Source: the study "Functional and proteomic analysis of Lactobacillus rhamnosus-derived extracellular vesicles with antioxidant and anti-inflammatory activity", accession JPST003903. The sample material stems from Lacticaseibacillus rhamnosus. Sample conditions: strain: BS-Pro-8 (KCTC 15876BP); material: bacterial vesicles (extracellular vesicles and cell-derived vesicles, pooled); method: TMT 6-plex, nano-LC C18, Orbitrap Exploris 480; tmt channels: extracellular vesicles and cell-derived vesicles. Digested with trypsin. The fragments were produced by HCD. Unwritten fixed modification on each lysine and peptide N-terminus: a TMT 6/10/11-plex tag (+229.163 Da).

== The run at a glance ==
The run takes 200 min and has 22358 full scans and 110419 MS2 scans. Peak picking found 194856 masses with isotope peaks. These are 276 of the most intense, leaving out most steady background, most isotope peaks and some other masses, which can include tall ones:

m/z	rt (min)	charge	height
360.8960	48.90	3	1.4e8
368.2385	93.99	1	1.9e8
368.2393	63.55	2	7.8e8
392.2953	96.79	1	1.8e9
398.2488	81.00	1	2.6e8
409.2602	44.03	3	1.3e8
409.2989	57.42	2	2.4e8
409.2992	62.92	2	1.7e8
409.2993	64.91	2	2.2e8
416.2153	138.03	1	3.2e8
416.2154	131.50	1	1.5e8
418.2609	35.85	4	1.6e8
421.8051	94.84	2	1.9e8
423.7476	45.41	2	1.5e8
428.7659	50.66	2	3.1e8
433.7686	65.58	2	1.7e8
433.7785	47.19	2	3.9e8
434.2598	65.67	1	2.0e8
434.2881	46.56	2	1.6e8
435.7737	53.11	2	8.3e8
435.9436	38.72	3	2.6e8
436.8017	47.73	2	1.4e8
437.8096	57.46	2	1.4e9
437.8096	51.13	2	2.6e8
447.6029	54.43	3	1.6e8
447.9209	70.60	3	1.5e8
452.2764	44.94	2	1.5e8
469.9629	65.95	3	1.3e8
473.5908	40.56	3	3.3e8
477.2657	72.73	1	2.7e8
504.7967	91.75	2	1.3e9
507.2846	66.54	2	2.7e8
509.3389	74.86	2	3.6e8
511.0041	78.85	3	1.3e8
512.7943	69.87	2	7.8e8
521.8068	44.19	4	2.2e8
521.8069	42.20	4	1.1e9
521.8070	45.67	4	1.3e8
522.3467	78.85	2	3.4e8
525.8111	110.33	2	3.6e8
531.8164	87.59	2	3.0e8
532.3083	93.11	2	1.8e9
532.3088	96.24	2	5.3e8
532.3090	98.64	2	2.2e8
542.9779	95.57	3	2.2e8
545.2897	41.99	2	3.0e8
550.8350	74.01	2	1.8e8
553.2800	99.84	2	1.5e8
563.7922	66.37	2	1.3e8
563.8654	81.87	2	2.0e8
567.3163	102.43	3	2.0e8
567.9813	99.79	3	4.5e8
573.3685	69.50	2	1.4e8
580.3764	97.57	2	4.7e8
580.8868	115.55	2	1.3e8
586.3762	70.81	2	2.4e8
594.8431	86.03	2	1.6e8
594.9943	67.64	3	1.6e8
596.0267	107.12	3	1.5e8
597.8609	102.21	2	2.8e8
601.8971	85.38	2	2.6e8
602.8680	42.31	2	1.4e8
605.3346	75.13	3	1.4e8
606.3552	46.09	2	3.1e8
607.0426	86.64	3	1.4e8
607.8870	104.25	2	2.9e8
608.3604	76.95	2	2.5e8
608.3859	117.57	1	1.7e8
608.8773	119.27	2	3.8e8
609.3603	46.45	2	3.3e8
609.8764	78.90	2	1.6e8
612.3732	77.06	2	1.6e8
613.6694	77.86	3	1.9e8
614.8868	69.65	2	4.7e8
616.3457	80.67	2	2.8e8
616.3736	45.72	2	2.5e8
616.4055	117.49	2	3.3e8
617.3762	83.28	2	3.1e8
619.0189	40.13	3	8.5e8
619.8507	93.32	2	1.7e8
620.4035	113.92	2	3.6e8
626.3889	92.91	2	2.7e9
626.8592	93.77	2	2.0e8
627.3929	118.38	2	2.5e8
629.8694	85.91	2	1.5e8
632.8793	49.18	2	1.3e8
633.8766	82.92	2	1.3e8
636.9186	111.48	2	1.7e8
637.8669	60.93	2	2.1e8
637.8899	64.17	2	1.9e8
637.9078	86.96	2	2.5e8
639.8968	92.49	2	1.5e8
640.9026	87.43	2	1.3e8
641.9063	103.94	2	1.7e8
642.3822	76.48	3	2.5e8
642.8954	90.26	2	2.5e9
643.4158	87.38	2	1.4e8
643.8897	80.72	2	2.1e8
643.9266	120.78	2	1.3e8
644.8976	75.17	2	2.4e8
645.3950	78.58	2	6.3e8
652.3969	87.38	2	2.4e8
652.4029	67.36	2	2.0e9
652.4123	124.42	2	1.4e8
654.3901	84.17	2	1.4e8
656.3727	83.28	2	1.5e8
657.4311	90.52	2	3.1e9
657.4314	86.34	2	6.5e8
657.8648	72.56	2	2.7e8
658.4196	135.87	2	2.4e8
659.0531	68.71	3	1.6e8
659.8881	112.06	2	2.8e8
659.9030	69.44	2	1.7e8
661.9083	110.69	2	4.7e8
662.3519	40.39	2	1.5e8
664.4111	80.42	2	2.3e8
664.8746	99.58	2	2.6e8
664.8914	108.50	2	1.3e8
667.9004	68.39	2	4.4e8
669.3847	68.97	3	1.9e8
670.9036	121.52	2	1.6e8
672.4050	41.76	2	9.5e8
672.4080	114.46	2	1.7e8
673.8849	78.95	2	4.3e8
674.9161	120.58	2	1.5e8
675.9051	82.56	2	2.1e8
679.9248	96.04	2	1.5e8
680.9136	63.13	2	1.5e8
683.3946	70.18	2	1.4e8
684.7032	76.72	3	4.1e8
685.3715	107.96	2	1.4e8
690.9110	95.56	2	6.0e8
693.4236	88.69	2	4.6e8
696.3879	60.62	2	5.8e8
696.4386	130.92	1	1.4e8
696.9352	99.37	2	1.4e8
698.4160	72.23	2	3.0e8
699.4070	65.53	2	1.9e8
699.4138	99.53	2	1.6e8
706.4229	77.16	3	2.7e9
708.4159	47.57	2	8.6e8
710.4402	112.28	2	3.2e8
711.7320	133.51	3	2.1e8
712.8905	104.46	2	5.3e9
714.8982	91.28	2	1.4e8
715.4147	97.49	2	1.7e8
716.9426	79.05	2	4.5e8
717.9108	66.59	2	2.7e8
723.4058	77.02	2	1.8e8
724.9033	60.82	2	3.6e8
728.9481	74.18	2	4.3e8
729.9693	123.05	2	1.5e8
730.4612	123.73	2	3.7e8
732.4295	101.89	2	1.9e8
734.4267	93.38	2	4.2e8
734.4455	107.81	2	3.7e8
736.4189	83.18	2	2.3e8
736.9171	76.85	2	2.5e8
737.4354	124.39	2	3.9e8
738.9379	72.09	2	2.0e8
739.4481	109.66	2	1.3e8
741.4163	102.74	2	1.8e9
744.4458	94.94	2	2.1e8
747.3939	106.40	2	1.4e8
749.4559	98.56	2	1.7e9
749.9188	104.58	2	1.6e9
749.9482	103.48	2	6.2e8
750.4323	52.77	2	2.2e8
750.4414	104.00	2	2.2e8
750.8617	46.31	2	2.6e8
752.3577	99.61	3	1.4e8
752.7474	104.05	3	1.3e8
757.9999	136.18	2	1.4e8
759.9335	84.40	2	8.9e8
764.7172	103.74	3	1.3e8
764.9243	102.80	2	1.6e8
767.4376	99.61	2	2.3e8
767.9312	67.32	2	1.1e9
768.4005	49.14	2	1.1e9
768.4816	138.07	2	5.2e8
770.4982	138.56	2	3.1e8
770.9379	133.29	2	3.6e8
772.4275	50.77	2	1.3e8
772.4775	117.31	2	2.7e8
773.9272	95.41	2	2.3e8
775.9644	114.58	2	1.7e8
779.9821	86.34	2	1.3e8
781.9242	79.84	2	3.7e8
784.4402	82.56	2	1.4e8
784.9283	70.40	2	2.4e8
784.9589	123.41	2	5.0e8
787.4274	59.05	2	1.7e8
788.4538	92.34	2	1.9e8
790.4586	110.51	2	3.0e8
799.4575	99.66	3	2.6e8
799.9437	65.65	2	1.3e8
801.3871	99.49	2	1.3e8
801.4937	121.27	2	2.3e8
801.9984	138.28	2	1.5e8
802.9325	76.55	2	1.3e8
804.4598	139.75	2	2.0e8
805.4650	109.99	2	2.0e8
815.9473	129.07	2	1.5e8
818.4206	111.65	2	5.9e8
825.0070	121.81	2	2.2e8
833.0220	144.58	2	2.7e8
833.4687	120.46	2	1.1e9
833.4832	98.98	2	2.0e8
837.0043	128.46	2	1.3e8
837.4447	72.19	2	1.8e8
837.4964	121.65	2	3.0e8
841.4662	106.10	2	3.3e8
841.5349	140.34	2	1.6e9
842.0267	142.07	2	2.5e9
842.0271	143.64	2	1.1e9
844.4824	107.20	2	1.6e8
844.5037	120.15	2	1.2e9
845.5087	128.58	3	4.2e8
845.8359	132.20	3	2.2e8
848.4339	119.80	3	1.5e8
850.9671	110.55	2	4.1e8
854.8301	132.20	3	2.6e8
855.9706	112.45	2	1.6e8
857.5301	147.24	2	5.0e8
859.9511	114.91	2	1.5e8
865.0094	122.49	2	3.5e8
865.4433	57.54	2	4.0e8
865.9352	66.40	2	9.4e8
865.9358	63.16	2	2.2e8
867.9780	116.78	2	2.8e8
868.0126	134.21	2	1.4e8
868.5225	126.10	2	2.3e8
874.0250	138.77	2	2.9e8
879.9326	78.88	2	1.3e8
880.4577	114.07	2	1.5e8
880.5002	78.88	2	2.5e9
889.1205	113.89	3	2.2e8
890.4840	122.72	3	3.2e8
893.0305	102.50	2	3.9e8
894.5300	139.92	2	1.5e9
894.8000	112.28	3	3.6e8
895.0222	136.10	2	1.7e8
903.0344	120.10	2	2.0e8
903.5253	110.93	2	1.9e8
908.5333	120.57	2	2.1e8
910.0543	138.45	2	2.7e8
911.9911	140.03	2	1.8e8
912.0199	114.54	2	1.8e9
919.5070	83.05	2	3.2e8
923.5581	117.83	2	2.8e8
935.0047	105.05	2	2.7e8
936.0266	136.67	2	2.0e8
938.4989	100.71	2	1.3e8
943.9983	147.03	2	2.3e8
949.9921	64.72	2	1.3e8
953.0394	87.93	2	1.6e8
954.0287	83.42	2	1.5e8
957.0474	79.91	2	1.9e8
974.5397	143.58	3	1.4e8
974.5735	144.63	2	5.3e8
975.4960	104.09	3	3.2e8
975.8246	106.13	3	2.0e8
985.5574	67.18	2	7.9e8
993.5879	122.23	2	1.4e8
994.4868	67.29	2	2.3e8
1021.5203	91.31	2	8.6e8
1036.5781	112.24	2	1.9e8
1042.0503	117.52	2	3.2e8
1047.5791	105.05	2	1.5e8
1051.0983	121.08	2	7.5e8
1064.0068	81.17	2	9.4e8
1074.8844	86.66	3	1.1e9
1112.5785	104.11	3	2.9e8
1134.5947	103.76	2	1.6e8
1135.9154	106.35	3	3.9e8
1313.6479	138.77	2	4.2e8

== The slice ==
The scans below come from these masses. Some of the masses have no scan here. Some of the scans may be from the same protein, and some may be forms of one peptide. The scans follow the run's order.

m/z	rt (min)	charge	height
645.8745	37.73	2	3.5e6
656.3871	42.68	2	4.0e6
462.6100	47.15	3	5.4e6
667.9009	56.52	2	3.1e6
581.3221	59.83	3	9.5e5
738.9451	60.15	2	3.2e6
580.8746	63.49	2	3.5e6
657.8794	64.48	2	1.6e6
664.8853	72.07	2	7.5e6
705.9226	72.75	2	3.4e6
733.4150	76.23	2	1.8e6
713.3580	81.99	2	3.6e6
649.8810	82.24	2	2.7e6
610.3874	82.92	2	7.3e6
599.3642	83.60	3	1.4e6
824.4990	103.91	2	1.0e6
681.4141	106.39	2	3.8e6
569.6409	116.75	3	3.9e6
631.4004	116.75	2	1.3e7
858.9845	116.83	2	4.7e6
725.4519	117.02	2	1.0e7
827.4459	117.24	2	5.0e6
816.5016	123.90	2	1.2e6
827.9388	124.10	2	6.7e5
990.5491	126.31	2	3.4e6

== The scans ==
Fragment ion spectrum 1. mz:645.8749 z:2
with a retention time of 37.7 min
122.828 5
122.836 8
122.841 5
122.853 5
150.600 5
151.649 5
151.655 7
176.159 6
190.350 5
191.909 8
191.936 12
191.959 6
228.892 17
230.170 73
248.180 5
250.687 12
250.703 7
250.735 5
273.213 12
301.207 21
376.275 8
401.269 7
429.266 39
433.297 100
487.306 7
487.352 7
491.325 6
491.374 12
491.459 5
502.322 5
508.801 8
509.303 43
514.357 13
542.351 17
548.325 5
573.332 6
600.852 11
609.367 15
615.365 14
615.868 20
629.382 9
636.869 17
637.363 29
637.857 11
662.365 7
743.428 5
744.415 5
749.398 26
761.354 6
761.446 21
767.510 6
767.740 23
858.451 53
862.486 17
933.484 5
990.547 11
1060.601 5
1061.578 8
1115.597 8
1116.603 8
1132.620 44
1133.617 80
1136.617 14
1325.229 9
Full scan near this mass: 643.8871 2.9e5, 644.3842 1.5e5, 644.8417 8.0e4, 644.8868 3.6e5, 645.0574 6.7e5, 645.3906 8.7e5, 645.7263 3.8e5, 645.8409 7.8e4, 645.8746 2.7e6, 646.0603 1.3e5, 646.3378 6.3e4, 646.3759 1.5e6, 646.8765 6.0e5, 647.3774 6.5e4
Fragment annotation: whole tag = 230.170 | a(1)+ = 273.213 | b(1)+ = 301.207 | y(1)+ = 376.275 | a(2)+ = 401.269 | b(2)+ = 429.266 | y(2)+ = 433.297 | a(3)+ = 514.357 | b(3)+ = 542.351 | y(3)+ = 548.325 | b(4)+ = 629.382 | precursor-H2O++ = 636.869 | precursor-NH3++ = 637.363 | y(4)+ = 662.365 | b(5)+ = 743.428 | y(5)+ = 749.398 | b(6)+ = 858.451 | y(6)+ = 862.486 | y(7)+ = 990.547
Peptide candidates: {"AQISNN[Deamidated]GK": "99%"}

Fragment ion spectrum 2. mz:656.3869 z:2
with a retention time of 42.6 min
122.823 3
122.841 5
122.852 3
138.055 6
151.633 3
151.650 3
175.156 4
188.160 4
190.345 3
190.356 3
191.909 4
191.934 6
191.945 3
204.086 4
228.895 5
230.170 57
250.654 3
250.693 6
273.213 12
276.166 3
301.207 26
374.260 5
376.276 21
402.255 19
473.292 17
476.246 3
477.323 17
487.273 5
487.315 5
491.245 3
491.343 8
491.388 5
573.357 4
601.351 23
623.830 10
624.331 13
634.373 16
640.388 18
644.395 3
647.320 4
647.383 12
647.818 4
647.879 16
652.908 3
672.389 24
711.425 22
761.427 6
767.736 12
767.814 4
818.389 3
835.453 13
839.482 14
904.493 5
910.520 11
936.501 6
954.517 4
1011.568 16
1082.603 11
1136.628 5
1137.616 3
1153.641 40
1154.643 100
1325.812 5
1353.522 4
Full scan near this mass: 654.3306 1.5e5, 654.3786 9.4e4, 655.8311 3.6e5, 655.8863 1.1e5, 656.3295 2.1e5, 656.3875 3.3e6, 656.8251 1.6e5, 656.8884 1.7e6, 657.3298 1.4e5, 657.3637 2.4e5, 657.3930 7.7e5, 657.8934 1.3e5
Fragment annotation: whole tag = 230.170 | a(1)+ = 273.213 | b(1)+ = 301.207 | a(2)+ = 374.260 | y(1)+ = 376.276 | b(2)+ = 402.255 | b(3)+ = 473.292 | y(2)+ = 477.323 | a(4)+ = 573.357 | b(4)+ = 601.351 | y(3)+ = 640.388 | a(5)+ = 644.395 | precursor-H2O++ = 647.383 | precursor-NH3++ = 647.879 | b(5)+ = 672.389 | y(4)+ = 711.425 | b(6)+ = 835.453 | y(5)+ = 839.482 | y(6)+ = 910.520 | b(7)+ = 936.501 | y(7)+ = 1011.568
Peptide candidates: {"ATAQAYTK": "99%"}

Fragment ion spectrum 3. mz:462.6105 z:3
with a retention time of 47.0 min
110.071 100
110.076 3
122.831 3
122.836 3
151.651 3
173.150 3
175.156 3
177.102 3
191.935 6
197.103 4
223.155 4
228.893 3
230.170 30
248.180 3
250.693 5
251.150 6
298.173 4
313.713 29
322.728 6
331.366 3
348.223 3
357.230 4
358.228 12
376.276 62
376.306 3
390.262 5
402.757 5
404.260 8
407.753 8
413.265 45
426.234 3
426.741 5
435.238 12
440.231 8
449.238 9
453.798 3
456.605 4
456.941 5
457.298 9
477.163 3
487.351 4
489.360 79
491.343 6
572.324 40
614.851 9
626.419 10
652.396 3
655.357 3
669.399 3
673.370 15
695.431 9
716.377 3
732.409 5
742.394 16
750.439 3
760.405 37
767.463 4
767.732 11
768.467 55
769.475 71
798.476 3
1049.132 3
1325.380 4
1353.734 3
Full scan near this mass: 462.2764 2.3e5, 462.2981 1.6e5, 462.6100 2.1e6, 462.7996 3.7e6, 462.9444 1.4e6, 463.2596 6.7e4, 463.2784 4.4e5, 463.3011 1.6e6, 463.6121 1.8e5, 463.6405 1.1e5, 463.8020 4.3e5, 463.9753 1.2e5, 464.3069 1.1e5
Fragment annotation: immonium H = 110.071 | internal-HL-CO = 223.155 | whole tag = 230.170 | internal-HL = 251.150 | y(3)++ = 313.713 | y(4)-H2O++ = 348.223 | y(4)++ = 357.230 | b(1)+ = 358.228 | y(1)+ = 376.276 | y(5)++ = 407.753 | b(6)-H2O++ = 440.231 | b(6)++ = 449.238 | precursor-H2O+++ = 456.605 | precursor-H2O+++ 13C = 456.941 | b(2)+ = 457.298 | y(2)+ = 489.360 | b(3)+ = 572.324 | y(3)+ = 626.419 | b(4)-H2O+ = 655.357 | b(4)+ = 673.370 | a(5)+ = 732.409 | b(5)-H2O+ = 742.394 | b(5)+ = 760.405
Peptide candidates: {"QVDTSHLK": "99%"}

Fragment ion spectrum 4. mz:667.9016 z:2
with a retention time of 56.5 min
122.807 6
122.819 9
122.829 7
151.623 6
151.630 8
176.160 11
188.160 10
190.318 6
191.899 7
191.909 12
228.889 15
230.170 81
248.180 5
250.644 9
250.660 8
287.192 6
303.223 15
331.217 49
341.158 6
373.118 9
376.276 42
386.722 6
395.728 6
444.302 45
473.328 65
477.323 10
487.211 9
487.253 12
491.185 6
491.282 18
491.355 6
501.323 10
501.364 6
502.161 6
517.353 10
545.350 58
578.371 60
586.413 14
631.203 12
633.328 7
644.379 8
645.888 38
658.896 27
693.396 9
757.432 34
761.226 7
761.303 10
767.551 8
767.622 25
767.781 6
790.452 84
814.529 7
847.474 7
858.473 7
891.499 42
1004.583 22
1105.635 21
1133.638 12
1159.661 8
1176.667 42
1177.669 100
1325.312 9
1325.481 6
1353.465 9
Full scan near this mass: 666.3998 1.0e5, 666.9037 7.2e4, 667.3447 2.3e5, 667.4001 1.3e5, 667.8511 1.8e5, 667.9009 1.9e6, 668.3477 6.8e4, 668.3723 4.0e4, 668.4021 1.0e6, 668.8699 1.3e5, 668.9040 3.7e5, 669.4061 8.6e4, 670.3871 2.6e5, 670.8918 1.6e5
Fragment annotation: whole tag = 230.170 | a(1)+ = 303.223 | b(1)+ = 331.217 | y(1)+ = 376.276 | y(5)-H2O++ = 386.722 | y(5)++ = 395.728 | b(2)+ = 444.302 | y(2)+ = 477.323 | a(3)+ = 517.353 | b(3)+ = 545.350 | y(3)+ = 578.371 | precursor-H2O++ = 658.896 | y(4)+ = 693.396 | b(5)+ = 757.432 | y(5)+ = 790.452 | b(6)+ = 858.473 | y(6)+ = 891.499 | y(7)+ = 1004.583
Peptide candidates: {"TITPDTTK": "99%"}

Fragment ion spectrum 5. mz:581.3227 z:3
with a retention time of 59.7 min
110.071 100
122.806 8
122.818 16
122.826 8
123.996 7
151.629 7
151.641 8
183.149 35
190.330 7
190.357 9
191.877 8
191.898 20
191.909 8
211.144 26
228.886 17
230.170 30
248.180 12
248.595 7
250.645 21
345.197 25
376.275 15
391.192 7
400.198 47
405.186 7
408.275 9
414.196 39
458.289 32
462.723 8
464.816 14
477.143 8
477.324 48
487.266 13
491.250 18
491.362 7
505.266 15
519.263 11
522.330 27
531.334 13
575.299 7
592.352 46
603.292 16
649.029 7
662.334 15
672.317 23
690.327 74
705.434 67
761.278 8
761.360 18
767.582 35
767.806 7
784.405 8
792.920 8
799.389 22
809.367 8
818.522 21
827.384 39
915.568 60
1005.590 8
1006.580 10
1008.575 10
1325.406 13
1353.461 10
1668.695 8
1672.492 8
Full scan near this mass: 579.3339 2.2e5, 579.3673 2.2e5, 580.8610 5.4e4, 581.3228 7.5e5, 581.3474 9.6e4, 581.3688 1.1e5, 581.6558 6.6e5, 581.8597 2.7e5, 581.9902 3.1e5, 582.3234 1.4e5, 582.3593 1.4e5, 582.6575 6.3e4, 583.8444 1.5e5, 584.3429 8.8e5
Fragment annotation: immonium H = 110.071 | internal-PL-CO = 183.149 | internal-PL = 211.144 | whole tag = 230.170 | b(1)+ = 345.197 | y(1)+ = 376.275 | b(6)-H2O++ = 405.186 | b(6)++ = 414.196 | y(6)++ = 458.289 | b(7)++ = 462.723 | y(2)+ = 477.324 | b(8)++ = 519.263 | a(4)+ = 575.299 | y(3)+ = 592.352 | b(4)+ = 603.292 | a(5)+ = 662.334 | b(5)-H2O+ = 672.317 | b(5)+ = 690.327 | y(4)+ = 705.434 | a(6)+ = 799.389 | b(6)-H2O+ = 809.367 | y(5)+ = 818.522 | b(6)+ = 827.384 | y(6)+ = 915.568
Peptide candidates: {"N[Deamidated]GSNSHPLLDTK": "99%"}

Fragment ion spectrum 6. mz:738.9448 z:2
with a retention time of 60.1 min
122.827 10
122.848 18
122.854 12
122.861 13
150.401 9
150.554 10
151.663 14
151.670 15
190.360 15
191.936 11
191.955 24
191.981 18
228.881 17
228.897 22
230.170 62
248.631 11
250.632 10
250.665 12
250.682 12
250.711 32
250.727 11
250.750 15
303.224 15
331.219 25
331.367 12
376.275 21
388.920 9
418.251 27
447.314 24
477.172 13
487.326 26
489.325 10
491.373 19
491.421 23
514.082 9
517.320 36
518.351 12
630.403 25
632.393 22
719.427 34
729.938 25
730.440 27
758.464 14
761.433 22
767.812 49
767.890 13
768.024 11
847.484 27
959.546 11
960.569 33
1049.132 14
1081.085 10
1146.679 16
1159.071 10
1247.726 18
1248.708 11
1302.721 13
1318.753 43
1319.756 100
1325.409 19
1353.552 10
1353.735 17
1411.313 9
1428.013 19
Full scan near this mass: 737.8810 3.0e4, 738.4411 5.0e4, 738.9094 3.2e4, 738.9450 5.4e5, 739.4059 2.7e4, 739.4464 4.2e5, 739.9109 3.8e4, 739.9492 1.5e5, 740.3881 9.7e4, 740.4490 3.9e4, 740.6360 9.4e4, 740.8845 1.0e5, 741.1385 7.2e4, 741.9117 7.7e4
Fragment annotation: whole tag = 230.170 | a(1)+ = 303.224 | b(1)+ = 331.219 | y(1)+ = 376.275 | b(2)+ = 418.251 | y(2)+ = 447.314 | a(3)+ = 489.325 | b(3)+ = 517.320 | y(3)+ = 518.351 | b(4)+ = 630.403 | y(4)+ = 632.393 | y(5)+ = 719.427 | precursor-H2O++ = 729.938 | precursor-H2O++ 13C = 730.440 | b(5)+ = 758.464 | y(6)+ = 847.484 | b(7)+ = 959.546 | y(7)+ = 960.569 | y(9)+ = 1146.679
Peptide candidates: {"TSVLQSNAAK": "99%"}

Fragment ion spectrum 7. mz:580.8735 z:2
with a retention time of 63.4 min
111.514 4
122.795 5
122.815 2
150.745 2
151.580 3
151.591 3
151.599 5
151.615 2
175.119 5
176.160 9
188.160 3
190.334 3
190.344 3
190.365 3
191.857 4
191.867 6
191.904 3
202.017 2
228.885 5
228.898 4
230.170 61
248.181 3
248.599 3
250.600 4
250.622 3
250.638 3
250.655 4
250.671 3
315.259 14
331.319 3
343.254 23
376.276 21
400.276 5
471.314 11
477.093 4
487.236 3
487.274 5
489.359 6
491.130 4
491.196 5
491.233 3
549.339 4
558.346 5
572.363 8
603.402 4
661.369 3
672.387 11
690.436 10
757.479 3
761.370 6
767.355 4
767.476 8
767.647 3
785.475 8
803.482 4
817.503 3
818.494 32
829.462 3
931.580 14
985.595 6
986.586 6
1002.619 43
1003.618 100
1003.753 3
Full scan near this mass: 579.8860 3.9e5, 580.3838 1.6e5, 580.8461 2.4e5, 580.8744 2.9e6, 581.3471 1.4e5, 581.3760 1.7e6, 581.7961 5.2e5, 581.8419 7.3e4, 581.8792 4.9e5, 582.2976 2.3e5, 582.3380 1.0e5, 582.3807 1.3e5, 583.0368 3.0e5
Fragment annotation: whole tag = 230.170 | a(1)+ = 315.259 | b(1)+ = 343.254 | y(1)+ = 376.276 | b(2)+ = 400.276 | b(3)+ = 471.314 | y(2)+ = 489.359 | b(4)+ = 558.346 | precursor-NH3++ = 572.363 | y(3)+ = 603.402 | b(5)+ = 672.387 | y(4)+ = 690.436 | a(6)+ = 757.479 | b(6)+ = 785.475 | y(6)+ = 818.494
Peptide candidates: {"IGASNIK": "99%"}

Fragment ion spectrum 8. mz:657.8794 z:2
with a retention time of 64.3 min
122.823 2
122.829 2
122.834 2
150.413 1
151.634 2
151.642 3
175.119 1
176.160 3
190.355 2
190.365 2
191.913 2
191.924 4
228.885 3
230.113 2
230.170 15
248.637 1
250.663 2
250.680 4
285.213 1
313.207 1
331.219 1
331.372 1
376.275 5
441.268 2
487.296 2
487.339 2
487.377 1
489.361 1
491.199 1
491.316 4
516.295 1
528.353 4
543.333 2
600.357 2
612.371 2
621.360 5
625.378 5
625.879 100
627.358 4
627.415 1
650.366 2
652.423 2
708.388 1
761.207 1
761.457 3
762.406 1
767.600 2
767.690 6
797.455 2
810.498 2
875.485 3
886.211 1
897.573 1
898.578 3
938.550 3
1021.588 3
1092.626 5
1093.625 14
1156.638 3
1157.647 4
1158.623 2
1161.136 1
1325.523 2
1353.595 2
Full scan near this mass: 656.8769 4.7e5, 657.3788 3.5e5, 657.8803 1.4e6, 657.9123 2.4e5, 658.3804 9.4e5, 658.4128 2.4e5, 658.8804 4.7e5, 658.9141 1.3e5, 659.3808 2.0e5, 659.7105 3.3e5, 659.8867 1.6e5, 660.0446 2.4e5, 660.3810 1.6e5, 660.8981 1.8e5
Fragment annotation: whole tag = 230.170 | y(1)+ = 376.275 | y(6)++ = 441.268 | y(2)+ = 489.361 | precursor-CH4SO++ = 625.879 | y(3)+ = 652.423 | y(5)+ = 810.498 | b(7)-CH4SO+ = 875.485 | y(7)+ = 938.550
Peptide candidates: {"M[Oxidation]GASAYLK": "90%"}

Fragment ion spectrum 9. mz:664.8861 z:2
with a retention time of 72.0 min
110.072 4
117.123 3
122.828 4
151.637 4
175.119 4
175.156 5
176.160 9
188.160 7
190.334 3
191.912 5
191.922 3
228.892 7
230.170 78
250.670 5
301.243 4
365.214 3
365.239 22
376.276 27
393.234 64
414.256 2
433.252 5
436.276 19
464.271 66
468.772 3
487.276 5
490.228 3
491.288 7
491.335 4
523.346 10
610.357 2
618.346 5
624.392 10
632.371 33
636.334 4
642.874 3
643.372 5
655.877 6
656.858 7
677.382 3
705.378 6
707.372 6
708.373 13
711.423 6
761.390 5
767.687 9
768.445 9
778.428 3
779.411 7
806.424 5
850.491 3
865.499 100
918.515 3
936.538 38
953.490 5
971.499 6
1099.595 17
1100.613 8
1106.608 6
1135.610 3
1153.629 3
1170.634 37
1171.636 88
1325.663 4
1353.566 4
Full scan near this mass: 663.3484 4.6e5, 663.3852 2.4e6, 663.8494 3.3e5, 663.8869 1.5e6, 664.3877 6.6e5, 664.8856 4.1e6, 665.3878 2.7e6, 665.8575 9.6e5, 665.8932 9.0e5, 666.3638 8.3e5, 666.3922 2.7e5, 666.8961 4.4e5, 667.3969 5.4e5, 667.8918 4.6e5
Fragment annotation: whole tag = 230.170 | a(1)+ = 365.239 | y(1)+ = 376.276 | b(1)+ = 393.234 | y(6)++ = 433.252 | a(2)+ = 436.276 | b(2)+ = 464.271 | y(7)++ = 468.772 | internal-PGSTF = 490.228 | y(2)+ = 523.346 | b(4)+ = 618.346 | y(3)+ = 624.392 | precursor-H2O++ = 655.877 | a(5)+ = 677.382 | b(5)+ = 705.378 | y(4)+ = 711.423 | y(5)+ = 768.445 | a(6)+ = 778.428 | b(6)+ = 806.424 | y(6)+ = 865.499 | y(7)+ = 936.538 | b(7)+ = 953.490
Peptide candidates: {"YAPGSTFK": "99%"}

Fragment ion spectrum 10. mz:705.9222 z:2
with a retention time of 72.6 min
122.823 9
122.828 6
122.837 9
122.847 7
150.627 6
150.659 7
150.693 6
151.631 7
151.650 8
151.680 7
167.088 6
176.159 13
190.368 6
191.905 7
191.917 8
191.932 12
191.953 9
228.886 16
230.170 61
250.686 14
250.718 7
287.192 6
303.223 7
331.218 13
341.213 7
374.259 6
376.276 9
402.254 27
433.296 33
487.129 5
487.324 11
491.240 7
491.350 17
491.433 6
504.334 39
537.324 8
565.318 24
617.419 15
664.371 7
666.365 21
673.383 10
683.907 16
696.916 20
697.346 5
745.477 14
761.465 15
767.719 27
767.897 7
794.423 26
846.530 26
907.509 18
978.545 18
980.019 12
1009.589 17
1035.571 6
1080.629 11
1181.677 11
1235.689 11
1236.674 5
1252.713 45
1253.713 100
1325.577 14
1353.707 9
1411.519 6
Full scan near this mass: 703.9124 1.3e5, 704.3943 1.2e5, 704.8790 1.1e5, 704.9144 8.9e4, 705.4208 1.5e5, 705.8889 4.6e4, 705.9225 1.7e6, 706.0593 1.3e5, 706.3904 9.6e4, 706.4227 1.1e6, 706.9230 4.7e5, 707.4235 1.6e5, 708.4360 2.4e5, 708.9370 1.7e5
Fragment annotation: whole tag = 230.170 | a(1)+ = 303.223 | b(1)+ = 331.218 | a(2)+ = 374.259 | y(1)+ = 376.276 | b(2)+ = 402.254 | y(2)+ = 433.296 | y(3)+ = 504.334 | a(3)+ = 537.324 | b(3)+ = 565.318 | y(4)+ = 617.419 | b(4)+ = 666.365 | precursor-H2O++ = 696.916 | y(5)+ = 745.477 | b(5)+ = 794.423 | y(6)+ = 846.530 | b(6)+ = 907.509 | b(7)+ = 978.545 | y(7)+ = 1009.589 | b(8)+ = 1035.571 | y(8)+ = 1080.629
Peptide candidates: {"TAYTQLAGK": "99%"}

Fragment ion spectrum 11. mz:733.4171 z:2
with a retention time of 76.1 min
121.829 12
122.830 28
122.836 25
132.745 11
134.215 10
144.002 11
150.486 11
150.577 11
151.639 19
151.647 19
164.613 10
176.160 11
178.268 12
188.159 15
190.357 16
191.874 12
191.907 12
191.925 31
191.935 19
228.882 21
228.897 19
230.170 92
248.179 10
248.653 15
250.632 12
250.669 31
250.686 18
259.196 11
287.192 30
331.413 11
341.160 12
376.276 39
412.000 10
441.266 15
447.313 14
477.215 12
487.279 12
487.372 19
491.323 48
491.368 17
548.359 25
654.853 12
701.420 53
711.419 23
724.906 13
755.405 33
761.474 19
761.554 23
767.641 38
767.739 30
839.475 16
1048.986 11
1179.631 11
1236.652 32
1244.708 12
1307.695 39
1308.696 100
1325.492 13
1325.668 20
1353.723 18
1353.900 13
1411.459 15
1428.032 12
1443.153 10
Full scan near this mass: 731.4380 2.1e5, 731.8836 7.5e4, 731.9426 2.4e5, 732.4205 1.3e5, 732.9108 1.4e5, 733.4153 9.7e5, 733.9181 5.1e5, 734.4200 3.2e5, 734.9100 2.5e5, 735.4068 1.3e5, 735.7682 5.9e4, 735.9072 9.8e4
Fragment annotation: whole tag = 230.170 | a(1)+ = 259.196 | b(1)+ = 287.192 | y(1)+ = 376.276 | b(3)+ = 441.266 | y(2)+ = 447.313 | y(3)+ = 548.359 | y(4)+ = 711.419 | precursor-NH3++ = 724.906 | b(5)+ = 755.405 | y(5)+ = 839.475 | y(8)+ = 1179.631
Peptide candidates: {"GPGWQYTAK": "99%"}

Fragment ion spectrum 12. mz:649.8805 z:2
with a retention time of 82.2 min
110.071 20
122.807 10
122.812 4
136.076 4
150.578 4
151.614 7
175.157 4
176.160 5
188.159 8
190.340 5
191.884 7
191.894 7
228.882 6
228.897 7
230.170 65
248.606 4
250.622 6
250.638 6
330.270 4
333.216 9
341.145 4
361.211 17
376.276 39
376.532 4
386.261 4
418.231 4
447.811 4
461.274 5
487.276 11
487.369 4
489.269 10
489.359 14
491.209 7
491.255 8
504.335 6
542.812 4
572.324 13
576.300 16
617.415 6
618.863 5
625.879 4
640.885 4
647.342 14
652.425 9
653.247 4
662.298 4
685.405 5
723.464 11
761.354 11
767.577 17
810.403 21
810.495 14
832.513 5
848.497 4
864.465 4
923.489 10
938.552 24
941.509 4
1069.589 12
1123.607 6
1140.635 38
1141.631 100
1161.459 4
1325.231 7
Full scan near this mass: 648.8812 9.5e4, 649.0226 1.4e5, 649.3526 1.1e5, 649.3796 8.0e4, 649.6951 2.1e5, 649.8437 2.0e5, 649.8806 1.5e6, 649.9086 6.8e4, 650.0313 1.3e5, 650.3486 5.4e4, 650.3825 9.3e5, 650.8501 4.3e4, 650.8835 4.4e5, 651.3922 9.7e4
Against scan 8, this peptide measures about 16.00 Da lighter. Recurring here: scan 8's y(1)+, y(2)+, y(3)+, y(5)+ and y(7)+.
Fragment annotation: immonium Y = 136.076 | whole tag = 230.170 | a(1)+ = 333.216 | b(1)+ = 361.211 | y(1)+ = 376.276 | b(2)+ = 418.231 | a(3)+ = 461.274 | b(3)+ = 489.269 | y(2)+ = 489.359 | b(4)+ = 576.300 | precursor-H2O++ = 640.885 | b(5)+ = 647.342 | y(3)+ = 652.425 | y(4)+ = 723.464 | b(6)+ = 810.403 | y(5)+ = 810.495 | b(7)+ = 923.489 | y(7)+ = 938.552
Peptide candidates: {"MGASAYLK": "99%"}

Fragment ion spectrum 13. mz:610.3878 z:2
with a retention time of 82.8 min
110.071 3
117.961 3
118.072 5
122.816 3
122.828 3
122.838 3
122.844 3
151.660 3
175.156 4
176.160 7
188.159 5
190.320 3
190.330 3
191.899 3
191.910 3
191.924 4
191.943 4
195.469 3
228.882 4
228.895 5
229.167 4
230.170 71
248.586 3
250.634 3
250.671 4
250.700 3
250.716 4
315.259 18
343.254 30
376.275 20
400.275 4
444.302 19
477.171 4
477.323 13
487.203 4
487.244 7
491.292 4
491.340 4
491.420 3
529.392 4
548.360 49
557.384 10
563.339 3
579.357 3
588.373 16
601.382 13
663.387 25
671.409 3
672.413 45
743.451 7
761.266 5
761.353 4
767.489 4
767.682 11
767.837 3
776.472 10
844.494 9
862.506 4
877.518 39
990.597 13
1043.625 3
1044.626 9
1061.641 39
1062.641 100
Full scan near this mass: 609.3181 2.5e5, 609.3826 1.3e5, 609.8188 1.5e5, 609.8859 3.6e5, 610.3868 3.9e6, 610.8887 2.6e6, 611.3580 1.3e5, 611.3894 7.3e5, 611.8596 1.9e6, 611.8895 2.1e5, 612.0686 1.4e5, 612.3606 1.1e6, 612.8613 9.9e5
Fragment annotation: whole tag = 230.170 | a(1)+ = 315.259 | b(1)+ = 343.254 | y(1)+ = 376.275 | b(2)+ = 444.302 | y(2)+ = 477.323 | a(3)+ = 529.392 | y(3)+ = 548.360 | b(3)+ = 557.384 | precursor-H2O++ = 601.382 | y(4)+ = 663.387 | b(4)+ = 672.413 | b(5)+ = 743.451 | y(5)+ = 776.472 | b(6)+ = 844.494 | y(6)+ = 877.518
Peptide candidates: {"LTIDATK": "99%"}

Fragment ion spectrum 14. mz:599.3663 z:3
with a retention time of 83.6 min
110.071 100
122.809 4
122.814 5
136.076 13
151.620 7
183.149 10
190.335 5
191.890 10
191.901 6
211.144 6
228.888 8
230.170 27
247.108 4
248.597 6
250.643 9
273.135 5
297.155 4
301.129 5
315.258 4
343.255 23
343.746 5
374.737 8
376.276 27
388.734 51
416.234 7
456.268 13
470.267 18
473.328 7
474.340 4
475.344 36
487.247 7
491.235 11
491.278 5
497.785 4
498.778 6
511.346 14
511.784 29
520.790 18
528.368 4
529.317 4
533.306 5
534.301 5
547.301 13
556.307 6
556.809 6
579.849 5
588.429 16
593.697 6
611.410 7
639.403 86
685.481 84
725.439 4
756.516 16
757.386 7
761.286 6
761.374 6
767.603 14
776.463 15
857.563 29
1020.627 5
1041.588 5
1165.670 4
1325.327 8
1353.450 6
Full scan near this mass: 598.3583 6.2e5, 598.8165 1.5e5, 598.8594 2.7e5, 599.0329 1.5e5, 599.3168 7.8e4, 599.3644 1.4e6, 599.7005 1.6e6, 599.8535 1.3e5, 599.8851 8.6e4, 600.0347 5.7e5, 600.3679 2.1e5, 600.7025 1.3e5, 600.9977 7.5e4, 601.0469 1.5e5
Fragment annotation: immonium H = 110.071 | immonium Y = 136.076 | internal-PI-CO = 183.149 | internal-PI = 211.144 | whole tag = 230.170 | internal-HY-CO = 273.135 | internal-PAQ = 297.155 | internal-HY = 301.129 | a(1)+ = 315.258 | b(1)+ = 343.255 | y(1)+ = 376.276 | b(5)++ = 388.734 | b(6)++ = 470.267 | y(2)+ = 475.344 | b(3)+ = 511.346 | b(7)-H2O++ = 511.784 | b(7)++ = 520.790 | b(8)-H2O++ = 547.301 | b(8)++ = 556.307 | b(8)++ 13C = 556.809 | y(3)+ = 588.429 | precursor-NH3+++ = 593.697 | a(4)+ = 611.410 | b(4)+ = 639.403 | y(4)+ = 685.481 | y(5)+ = 756.516 | b(5)+ = 776.463 | y(6)+ = 857.563 | y(7)+ = 1020.627
Peptide candidates: {"LPAQHYTAPIVK": "99%"}

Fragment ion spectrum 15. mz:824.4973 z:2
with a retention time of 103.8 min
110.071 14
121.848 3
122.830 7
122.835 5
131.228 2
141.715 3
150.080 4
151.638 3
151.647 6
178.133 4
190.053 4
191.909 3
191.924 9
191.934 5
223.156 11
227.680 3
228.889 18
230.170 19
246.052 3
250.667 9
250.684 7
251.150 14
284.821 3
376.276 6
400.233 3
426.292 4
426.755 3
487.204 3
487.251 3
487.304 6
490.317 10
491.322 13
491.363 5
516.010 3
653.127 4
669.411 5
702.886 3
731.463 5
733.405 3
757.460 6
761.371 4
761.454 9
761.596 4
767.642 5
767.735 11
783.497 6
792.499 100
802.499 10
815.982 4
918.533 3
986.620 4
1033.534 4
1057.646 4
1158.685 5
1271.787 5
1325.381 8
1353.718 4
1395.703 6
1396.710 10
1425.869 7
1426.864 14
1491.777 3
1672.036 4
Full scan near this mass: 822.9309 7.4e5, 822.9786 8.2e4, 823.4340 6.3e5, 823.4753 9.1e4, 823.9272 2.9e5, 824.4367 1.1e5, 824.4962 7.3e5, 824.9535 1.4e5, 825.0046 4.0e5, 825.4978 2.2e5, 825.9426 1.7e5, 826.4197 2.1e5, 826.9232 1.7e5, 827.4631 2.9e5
Fragment annotation: whole tag = 230.170 | y(1)+ = 376.276 | b(2)-CH4SO+ = 426.292 | y(2)+ = 490.317 | b(5)-CH4SO+ = 669.411 | y(4)+ = 731.463 | b(5)+ = 733.405 | precursor-CH4SO++ = 792.499 | y(5)+ = 802.499 | precursor-NH3++ = 815.982 | y(7)+ = 986.620 | y(8)+ = 1057.646 | b(9)+ = 1158.685 | y(10)+ = 1271.787
Peptide candidates: {"M[Oxidation]LTAAIALQNK": "90%"}

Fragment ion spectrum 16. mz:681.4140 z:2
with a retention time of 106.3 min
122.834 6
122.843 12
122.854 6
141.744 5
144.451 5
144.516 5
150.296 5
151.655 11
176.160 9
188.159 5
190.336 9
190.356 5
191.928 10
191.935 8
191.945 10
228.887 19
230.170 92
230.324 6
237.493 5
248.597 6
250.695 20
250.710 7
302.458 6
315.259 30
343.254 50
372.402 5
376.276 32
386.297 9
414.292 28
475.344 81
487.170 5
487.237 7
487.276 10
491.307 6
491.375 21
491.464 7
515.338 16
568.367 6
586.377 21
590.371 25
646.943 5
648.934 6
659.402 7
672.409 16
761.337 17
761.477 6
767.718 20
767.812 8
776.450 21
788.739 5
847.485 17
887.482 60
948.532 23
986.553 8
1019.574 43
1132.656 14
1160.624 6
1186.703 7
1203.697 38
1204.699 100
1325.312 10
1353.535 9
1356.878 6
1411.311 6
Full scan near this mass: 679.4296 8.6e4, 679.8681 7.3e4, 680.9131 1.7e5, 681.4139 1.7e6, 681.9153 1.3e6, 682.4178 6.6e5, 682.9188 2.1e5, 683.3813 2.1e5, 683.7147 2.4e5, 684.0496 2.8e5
Fragment annotation: whole tag = 230.170 | a(1)+ = 315.259 | b(1)+ = 343.254 | y(1)+ = 376.276 | a(2)+ = 386.297 | b(2)+ = 414.292 | y(2)+ = 475.344 | b(3)+ = 515.338 | b(4)-H2O+ = 568.367 | b(4)+ = 586.377 | y(3)+ = 590.371 | precursor-H2O++ = 672.409 | y(4)+ = 776.450 | y(5)+ = 847.485 | b(6)+ = 887.482 | y(6)+ = 948.532 | b(7)+ = 986.553 | y(7)+ = 1019.574
Peptide candidates: {"IATAWDVK": "99%"}

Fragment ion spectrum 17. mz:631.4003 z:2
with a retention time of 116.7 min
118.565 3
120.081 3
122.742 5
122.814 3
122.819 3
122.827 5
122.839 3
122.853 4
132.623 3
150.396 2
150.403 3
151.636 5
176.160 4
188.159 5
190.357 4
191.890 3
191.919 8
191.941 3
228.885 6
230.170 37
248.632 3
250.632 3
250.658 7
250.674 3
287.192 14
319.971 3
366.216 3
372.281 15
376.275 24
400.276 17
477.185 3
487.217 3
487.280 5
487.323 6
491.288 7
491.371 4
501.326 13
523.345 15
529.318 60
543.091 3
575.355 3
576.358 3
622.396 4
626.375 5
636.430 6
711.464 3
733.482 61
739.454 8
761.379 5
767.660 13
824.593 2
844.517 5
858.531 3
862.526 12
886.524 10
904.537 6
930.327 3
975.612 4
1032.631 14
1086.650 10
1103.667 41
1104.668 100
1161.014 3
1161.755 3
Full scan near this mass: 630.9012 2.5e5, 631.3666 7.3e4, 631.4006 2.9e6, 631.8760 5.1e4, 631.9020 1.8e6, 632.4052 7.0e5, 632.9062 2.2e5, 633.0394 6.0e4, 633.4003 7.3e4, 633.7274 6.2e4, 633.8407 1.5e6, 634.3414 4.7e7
Fragment annotation: immonium F = 120.081 | whole tag = 230.170 | b(1)+ = 287.192 | a(2)+ = 372.281 | y(1)+ = 376.275 | b(2)+ = 400.276 | a(3)+ = 501.326 | y(2)+ = 523.345 | b(3)+ = 529.318 | precursor-H2O++ = 622.396 | b(4)+ = 626.375 | y(3)+ = 636.430 | a(5)+ = 711.464 | y(4)+ = 733.482 | b(5)+ = 739.454 | y(5)-H2O+ = 844.517 | a(6)+ = 858.531 | y(5)+ = 862.526 | b(6)+ = 886.524 | y(6)+ = 975.612
Peptide candidates: {"GLEPLFK": "99%"}

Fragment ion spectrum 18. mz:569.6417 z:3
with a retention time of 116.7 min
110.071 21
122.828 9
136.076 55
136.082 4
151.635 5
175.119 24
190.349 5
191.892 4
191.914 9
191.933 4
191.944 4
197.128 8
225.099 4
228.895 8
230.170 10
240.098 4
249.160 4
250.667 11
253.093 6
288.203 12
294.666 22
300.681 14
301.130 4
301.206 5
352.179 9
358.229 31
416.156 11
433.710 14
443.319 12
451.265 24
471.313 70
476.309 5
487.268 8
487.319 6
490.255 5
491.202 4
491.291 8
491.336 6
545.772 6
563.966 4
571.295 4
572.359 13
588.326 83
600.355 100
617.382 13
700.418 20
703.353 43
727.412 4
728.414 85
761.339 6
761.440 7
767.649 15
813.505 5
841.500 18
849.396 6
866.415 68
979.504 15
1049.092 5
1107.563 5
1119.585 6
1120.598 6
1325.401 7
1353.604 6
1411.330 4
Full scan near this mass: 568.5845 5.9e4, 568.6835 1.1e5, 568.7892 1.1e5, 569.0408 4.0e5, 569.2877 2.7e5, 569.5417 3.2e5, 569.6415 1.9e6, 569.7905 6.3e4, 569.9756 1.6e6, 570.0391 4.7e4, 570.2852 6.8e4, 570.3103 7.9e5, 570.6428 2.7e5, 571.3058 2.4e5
Fragment annotation: immonium H = 110.071 | immonium Y = 136.076 | y(1)+ = 175.119 | internal-DH-CO = 225.099 | whole tag = 230.170 | internal-DH = 253.093 | y(2)+ = 288.203 | y(4)++ = 294.666 | internal-HY = 301.130 | b(1)+ = 301.206 | y(5)++ = 352.179 | b(2)+ = 358.229 | internal-YDH = 416.156 | y(6)++ = 433.710 | a(3)+ = 443.319 | y(3)+ = 451.265 | b(3)+ = 471.313 | y(7)++ = 490.255 | y(8)-NH3++ = 545.772 | precursor-NH3+++ = 563.966 | y(4)-NH3+ = 571.295 | a(4)+ = 572.359 | y(4)+ = 588.326 | b(4)+ = 600.355 | a(5)+ = 700.418 | y(5)+ = 703.353 | b(5)+ = 728.414 | a(6)+ = 813.505 | b(6)+ = 841.500 | y(6)-NH3+ = 849.396 | y(6)+ = 866.415 | y(7)+ = 979.504 | y(8)+ = 1107.563 | b(8)+ = 1119.585 | b(8)+ 13C = 1120.598
Peptide candidates: {"AGLEQIYDHYLR": "99%"}

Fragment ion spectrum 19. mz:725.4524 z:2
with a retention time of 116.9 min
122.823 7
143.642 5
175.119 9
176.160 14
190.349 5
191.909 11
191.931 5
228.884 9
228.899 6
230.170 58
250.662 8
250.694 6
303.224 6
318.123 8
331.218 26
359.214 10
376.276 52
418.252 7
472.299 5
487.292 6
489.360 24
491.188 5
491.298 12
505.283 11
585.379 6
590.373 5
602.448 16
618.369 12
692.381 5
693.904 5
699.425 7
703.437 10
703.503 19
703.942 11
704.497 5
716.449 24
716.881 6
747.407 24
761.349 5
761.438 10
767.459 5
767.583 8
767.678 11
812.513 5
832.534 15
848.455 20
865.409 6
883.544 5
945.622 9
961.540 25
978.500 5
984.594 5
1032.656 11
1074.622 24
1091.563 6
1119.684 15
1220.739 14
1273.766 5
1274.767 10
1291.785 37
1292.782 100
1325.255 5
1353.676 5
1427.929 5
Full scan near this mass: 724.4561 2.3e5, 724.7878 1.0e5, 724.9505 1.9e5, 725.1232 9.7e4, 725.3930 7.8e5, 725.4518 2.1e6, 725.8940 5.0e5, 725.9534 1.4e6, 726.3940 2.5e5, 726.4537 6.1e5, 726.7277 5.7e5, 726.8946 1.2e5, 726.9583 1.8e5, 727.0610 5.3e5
Fragment annotation: whole tag = 230.170 | a(1)+ = 303.224 | b(1)+ = 331.218 | y(1)+ = 376.276 | b(2)+ = 418.252 | y(2)+ = 489.360 | b(3)+ = 505.283 | a(4)+ = 590.373 | y(3)+ = 602.448 | b(4)+ = 618.369 | y(4)+ = 703.503 | precursor-H2O++ = 716.449 | b(5)+ = 747.407 | y(5)+ = 832.534 | b(6)+ = 848.455 | y(6)+ = 945.622 | b(7)+ = 961.540 | y(7)+ = 1032.656 | b(8)+ = 1074.622 | y(8)+ = 1119.684
Peptide candidates: {"TSSLETLLK": "99%"}

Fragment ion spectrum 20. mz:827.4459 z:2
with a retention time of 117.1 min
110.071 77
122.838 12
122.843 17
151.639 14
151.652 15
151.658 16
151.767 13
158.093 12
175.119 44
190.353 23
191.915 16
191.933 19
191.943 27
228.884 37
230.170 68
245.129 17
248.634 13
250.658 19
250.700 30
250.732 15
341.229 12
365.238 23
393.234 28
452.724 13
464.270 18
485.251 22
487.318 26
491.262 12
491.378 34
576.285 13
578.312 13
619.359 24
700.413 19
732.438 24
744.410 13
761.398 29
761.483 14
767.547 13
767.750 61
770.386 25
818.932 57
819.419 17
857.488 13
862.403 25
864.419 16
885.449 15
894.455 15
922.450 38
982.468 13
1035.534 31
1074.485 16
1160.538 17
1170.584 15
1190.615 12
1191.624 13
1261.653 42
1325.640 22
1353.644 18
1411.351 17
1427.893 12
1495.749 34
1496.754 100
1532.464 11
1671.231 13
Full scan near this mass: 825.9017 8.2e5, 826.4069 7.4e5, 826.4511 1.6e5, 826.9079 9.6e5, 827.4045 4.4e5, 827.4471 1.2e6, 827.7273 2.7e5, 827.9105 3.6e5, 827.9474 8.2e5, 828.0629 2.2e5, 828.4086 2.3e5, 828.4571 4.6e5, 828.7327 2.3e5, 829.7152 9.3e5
Fragment annotation: y(1)-NH3+ = 158.093 | y(1)+ = 175.119 | whole tag = 230.170 | a(1)+ = 365.238 | b(1)+ = 393.234 | b(2)+ = 464.270 | b(3)+ = 578.312 | y(5)+ = 619.359 | y(6)+ = 732.438 | precursor-NH3++ = 818.932 | a(6)+ = 894.455 | b(6)+ = 922.450 | b(7)+ = 1035.534 | y(10)+ = 1190.615 | y(10)+ 13C = 1191.624 | y(11)+ = 1261.653
Peptide candidates: {"YANNTELPFLSR": "99%"}

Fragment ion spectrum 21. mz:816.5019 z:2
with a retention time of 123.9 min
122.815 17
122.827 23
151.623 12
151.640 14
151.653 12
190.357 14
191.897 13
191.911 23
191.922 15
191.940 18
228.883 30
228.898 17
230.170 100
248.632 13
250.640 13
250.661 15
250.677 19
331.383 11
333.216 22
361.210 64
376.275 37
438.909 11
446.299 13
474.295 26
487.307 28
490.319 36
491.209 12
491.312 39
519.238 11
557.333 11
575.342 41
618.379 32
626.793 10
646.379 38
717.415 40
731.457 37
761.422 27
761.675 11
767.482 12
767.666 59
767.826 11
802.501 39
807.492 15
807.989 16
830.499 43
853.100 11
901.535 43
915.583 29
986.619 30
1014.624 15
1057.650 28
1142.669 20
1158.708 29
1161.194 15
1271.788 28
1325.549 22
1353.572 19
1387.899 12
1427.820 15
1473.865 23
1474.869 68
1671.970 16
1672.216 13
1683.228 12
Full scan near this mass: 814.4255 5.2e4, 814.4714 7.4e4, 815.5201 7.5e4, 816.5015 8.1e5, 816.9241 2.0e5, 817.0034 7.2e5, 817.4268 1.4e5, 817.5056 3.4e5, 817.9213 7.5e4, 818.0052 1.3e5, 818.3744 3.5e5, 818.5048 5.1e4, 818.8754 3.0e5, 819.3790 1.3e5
Compared with scan 15, the neutral mass is about 15.99 Da lighter. The peaks in common include scan 15's y(1)+, y(2)+, y(4)+, y(5)+, y(7)+, y(8)+ and y(10)+. Shifted by that mass: that scan's b(5)+ to 717.415.
Fragment annotation: whole tag = 230.170 | a(1)+ = 333.216 | b(1)+ = 361.210 | y(1)+ = 376.275 | a(2)+ = 446.299 | b(2)+ = 474.295 | y(2)+ = 490.319 | b(3)-H2O+ = 557.333 | b(3)+ = 575.342 | y(3)+ = 618.379 | b(4)+ = 646.379 | b(5)+ = 717.415 | y(4)+ = 731.457 | y(5)+ = 802.501 | precursor-H2O++ = 807.492 | precursor-NH3++ = 807.989 | b(6)+ = 830.499 | b(7)+ = 901.535 | y(6)+ = 915.583 | y(7)+ = 986.619 | b(8)+ = 1014.624 | y(8)+ = 1057.650 | b(9)+ = 1142.669 | y(9)+ = 1158.708 | y(10)+ = 1271.788
Peptide candidates: {"MLTAAIALQNK": "99%"}

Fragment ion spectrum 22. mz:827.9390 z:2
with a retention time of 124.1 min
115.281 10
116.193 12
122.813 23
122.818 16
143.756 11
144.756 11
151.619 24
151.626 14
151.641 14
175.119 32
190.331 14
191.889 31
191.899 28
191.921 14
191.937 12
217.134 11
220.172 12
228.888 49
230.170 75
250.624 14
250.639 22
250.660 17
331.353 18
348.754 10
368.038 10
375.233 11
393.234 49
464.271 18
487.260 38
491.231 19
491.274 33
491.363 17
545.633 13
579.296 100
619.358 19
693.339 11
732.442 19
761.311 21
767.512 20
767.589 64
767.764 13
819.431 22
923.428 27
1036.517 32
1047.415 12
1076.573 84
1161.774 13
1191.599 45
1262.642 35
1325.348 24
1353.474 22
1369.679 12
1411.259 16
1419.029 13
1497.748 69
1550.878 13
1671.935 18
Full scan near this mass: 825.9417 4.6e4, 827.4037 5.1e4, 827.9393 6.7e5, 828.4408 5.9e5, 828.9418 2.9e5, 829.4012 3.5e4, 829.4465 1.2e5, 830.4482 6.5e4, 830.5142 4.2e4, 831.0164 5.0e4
Compared with scan 20, the neutral mass is about 0.99 Da heavier. Recurring here: scan 20's b(1)+, b(2)+, y(1)+, y(5)+ and y(6)+. Moved by the same mass: scan 20's b(3)+ to 579.296, b(6)+ to 923.428, b(7)+ to 1036.517, y(10)+ to 1191.599, y(11)+ to 1262.642.
Fragment annotation: y(1)+ = 175.119 | whole tag = 230.170 | y(3)+ = 375.233 | b(1)+ = 393.234 | b(2)+ = 464.271 | b(3)+ = 579.296 | y(5)+ = 619.358 | b(4)+ = 693.339 | y(6)+ = 732.442 | precursor-NH3++ = 819.431 | b(6)+ = 923.428 | b(7)+ = 1036.517 | y(9)+ = 1076.573 | y(10)+ = 1191.599 | y(11)+ = 1262.642
Peptide candidates: {"YAN[Deamidated]NTELPFLSR": "99%"}

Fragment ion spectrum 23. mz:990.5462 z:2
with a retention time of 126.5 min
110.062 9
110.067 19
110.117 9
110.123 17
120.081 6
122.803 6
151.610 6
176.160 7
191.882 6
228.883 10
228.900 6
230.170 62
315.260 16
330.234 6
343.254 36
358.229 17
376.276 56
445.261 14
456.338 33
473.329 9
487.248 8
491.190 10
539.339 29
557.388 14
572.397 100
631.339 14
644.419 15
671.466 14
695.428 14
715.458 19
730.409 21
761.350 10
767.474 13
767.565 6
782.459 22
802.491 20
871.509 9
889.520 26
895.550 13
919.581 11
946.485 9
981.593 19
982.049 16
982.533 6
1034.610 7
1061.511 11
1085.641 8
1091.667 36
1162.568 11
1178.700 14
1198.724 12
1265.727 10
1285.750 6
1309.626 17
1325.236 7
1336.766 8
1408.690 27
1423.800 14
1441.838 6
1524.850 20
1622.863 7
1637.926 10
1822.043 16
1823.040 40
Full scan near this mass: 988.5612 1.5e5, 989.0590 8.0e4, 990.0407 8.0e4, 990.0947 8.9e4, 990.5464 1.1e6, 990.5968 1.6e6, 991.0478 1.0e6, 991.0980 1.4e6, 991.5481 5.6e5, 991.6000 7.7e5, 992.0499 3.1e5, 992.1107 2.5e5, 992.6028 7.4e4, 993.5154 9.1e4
Fragment annotation: immonium F = 120.081 | whole tag = 230.170 | a(1)+ = 330.234 | b(1)+ = 358.229 | y(1)+ = 376.276 | b(2)+ = 445.261 | y(3)+ = 572.397 | b(3)+ = 631.339 | y(4)+ = 671.466 | b(4)+ = 730.409 | y(6)+ = 919.581 | b(6)+ = 946.485 | y(7)+ = 1034.610 | b(7)+ = 1061.511 | b(8)+ = 1162.568 | b(9)+ = 1309.626 | b(10)+ = 1408.690 | y(12)+ = 1622.863
Peptide candidates: {"QSWVTDDTFVPVK": "99%"}

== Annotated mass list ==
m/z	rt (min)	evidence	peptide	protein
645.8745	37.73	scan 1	AQISNN[Deamidated]GK	Cell division protein FtsI (A0AAP8IY96)
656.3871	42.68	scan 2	ATAQAYTK	Cell division protein FtsI (A0AAP8IY96)
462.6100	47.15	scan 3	QVDTSHLK	Cell division protein FtsI (A0AAP8IY96)
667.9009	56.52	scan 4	TITPDTTK	Cell division protein FtsI (A0AAP8IY96)
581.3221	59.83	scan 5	N[Deamidated]GSNSHPLLDTK	Cell division protein FtsI (A0AAP8IY96)
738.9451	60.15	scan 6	TSVLQSNAAK	Cell division protein FtsI (A0AAP8IY96)
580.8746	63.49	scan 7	IGASNIK	Cell division protein FtsI (A0AAP8IY96)
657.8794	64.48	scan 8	M[Oxidation]GASAYLK	Cell division protein FtsI (A0AAP8IY96)
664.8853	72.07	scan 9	YAPGSTFK	Cell division protein FtsI (A0AAP8IY96)
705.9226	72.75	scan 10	TAYTQLAGK	Cell division protein FtsI (A0AAP8IY96)
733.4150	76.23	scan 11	GPGWQYTAK	Cell division protein FtsI (A0AAP8IY96)
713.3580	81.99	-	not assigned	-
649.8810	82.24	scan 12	MGASAYLK	Cell division protein FtsI (A0AAP8IY96)
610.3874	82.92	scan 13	LTIDATK	Cell division protein FtsI (A0AAP8IY96)
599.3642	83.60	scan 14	LPAQHYTAPIVK	Cell division protein FtsI (A0AAP8IY96)
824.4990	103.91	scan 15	M[Oxidation]LTAAIALQNK	Cell division protein FtsI (A0AAP8IY96)
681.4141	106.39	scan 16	IATAWDVK	Cell division protein FtsI (A0AAP8IY96)
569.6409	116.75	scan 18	AGLEQIYDHYLR	Cell division protein FtsI (A0AAP8IY96)
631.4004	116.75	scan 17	GLEPLFK	Cell division protein FtsI (A0AAP8IY96)
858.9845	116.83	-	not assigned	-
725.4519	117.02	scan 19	TSSLETLLK	Cell division protein FtsI (A0AAP8IY96)
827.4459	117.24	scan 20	YANNTELPFLSR	Cell division protein FtsI (A0AAP8IY96)
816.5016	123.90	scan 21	MLTAAIALQNK	Cell division protein FtsI (A0AAP8IY96)
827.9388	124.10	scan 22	YAN[Deamidated]NTELPFLSR	Cell division protein FtsI (A0AAP8IY96)
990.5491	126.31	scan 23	QSWVTDDTFVPVK	Cell division protein FtsI (A0AAP8IY96)

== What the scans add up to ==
- Scans 1, 2, 3, 4, 5, 6, 7, 8, 9, 10, 11, 12, 13, 14, 15, 16, 17, 18, 19, 20, 21, 22 and 23: 20 peptides of Cell division protein FtsI (CYJ91_11455, A0AAP8IY96). These scans cover residues 40-47, 60-76, 89-95, 124-135, 208-237, 294-305, 316-327, 336-342, 345-353, 393-404, 409-435, 483-497, 509-516 and 567-576 of its 662 residues.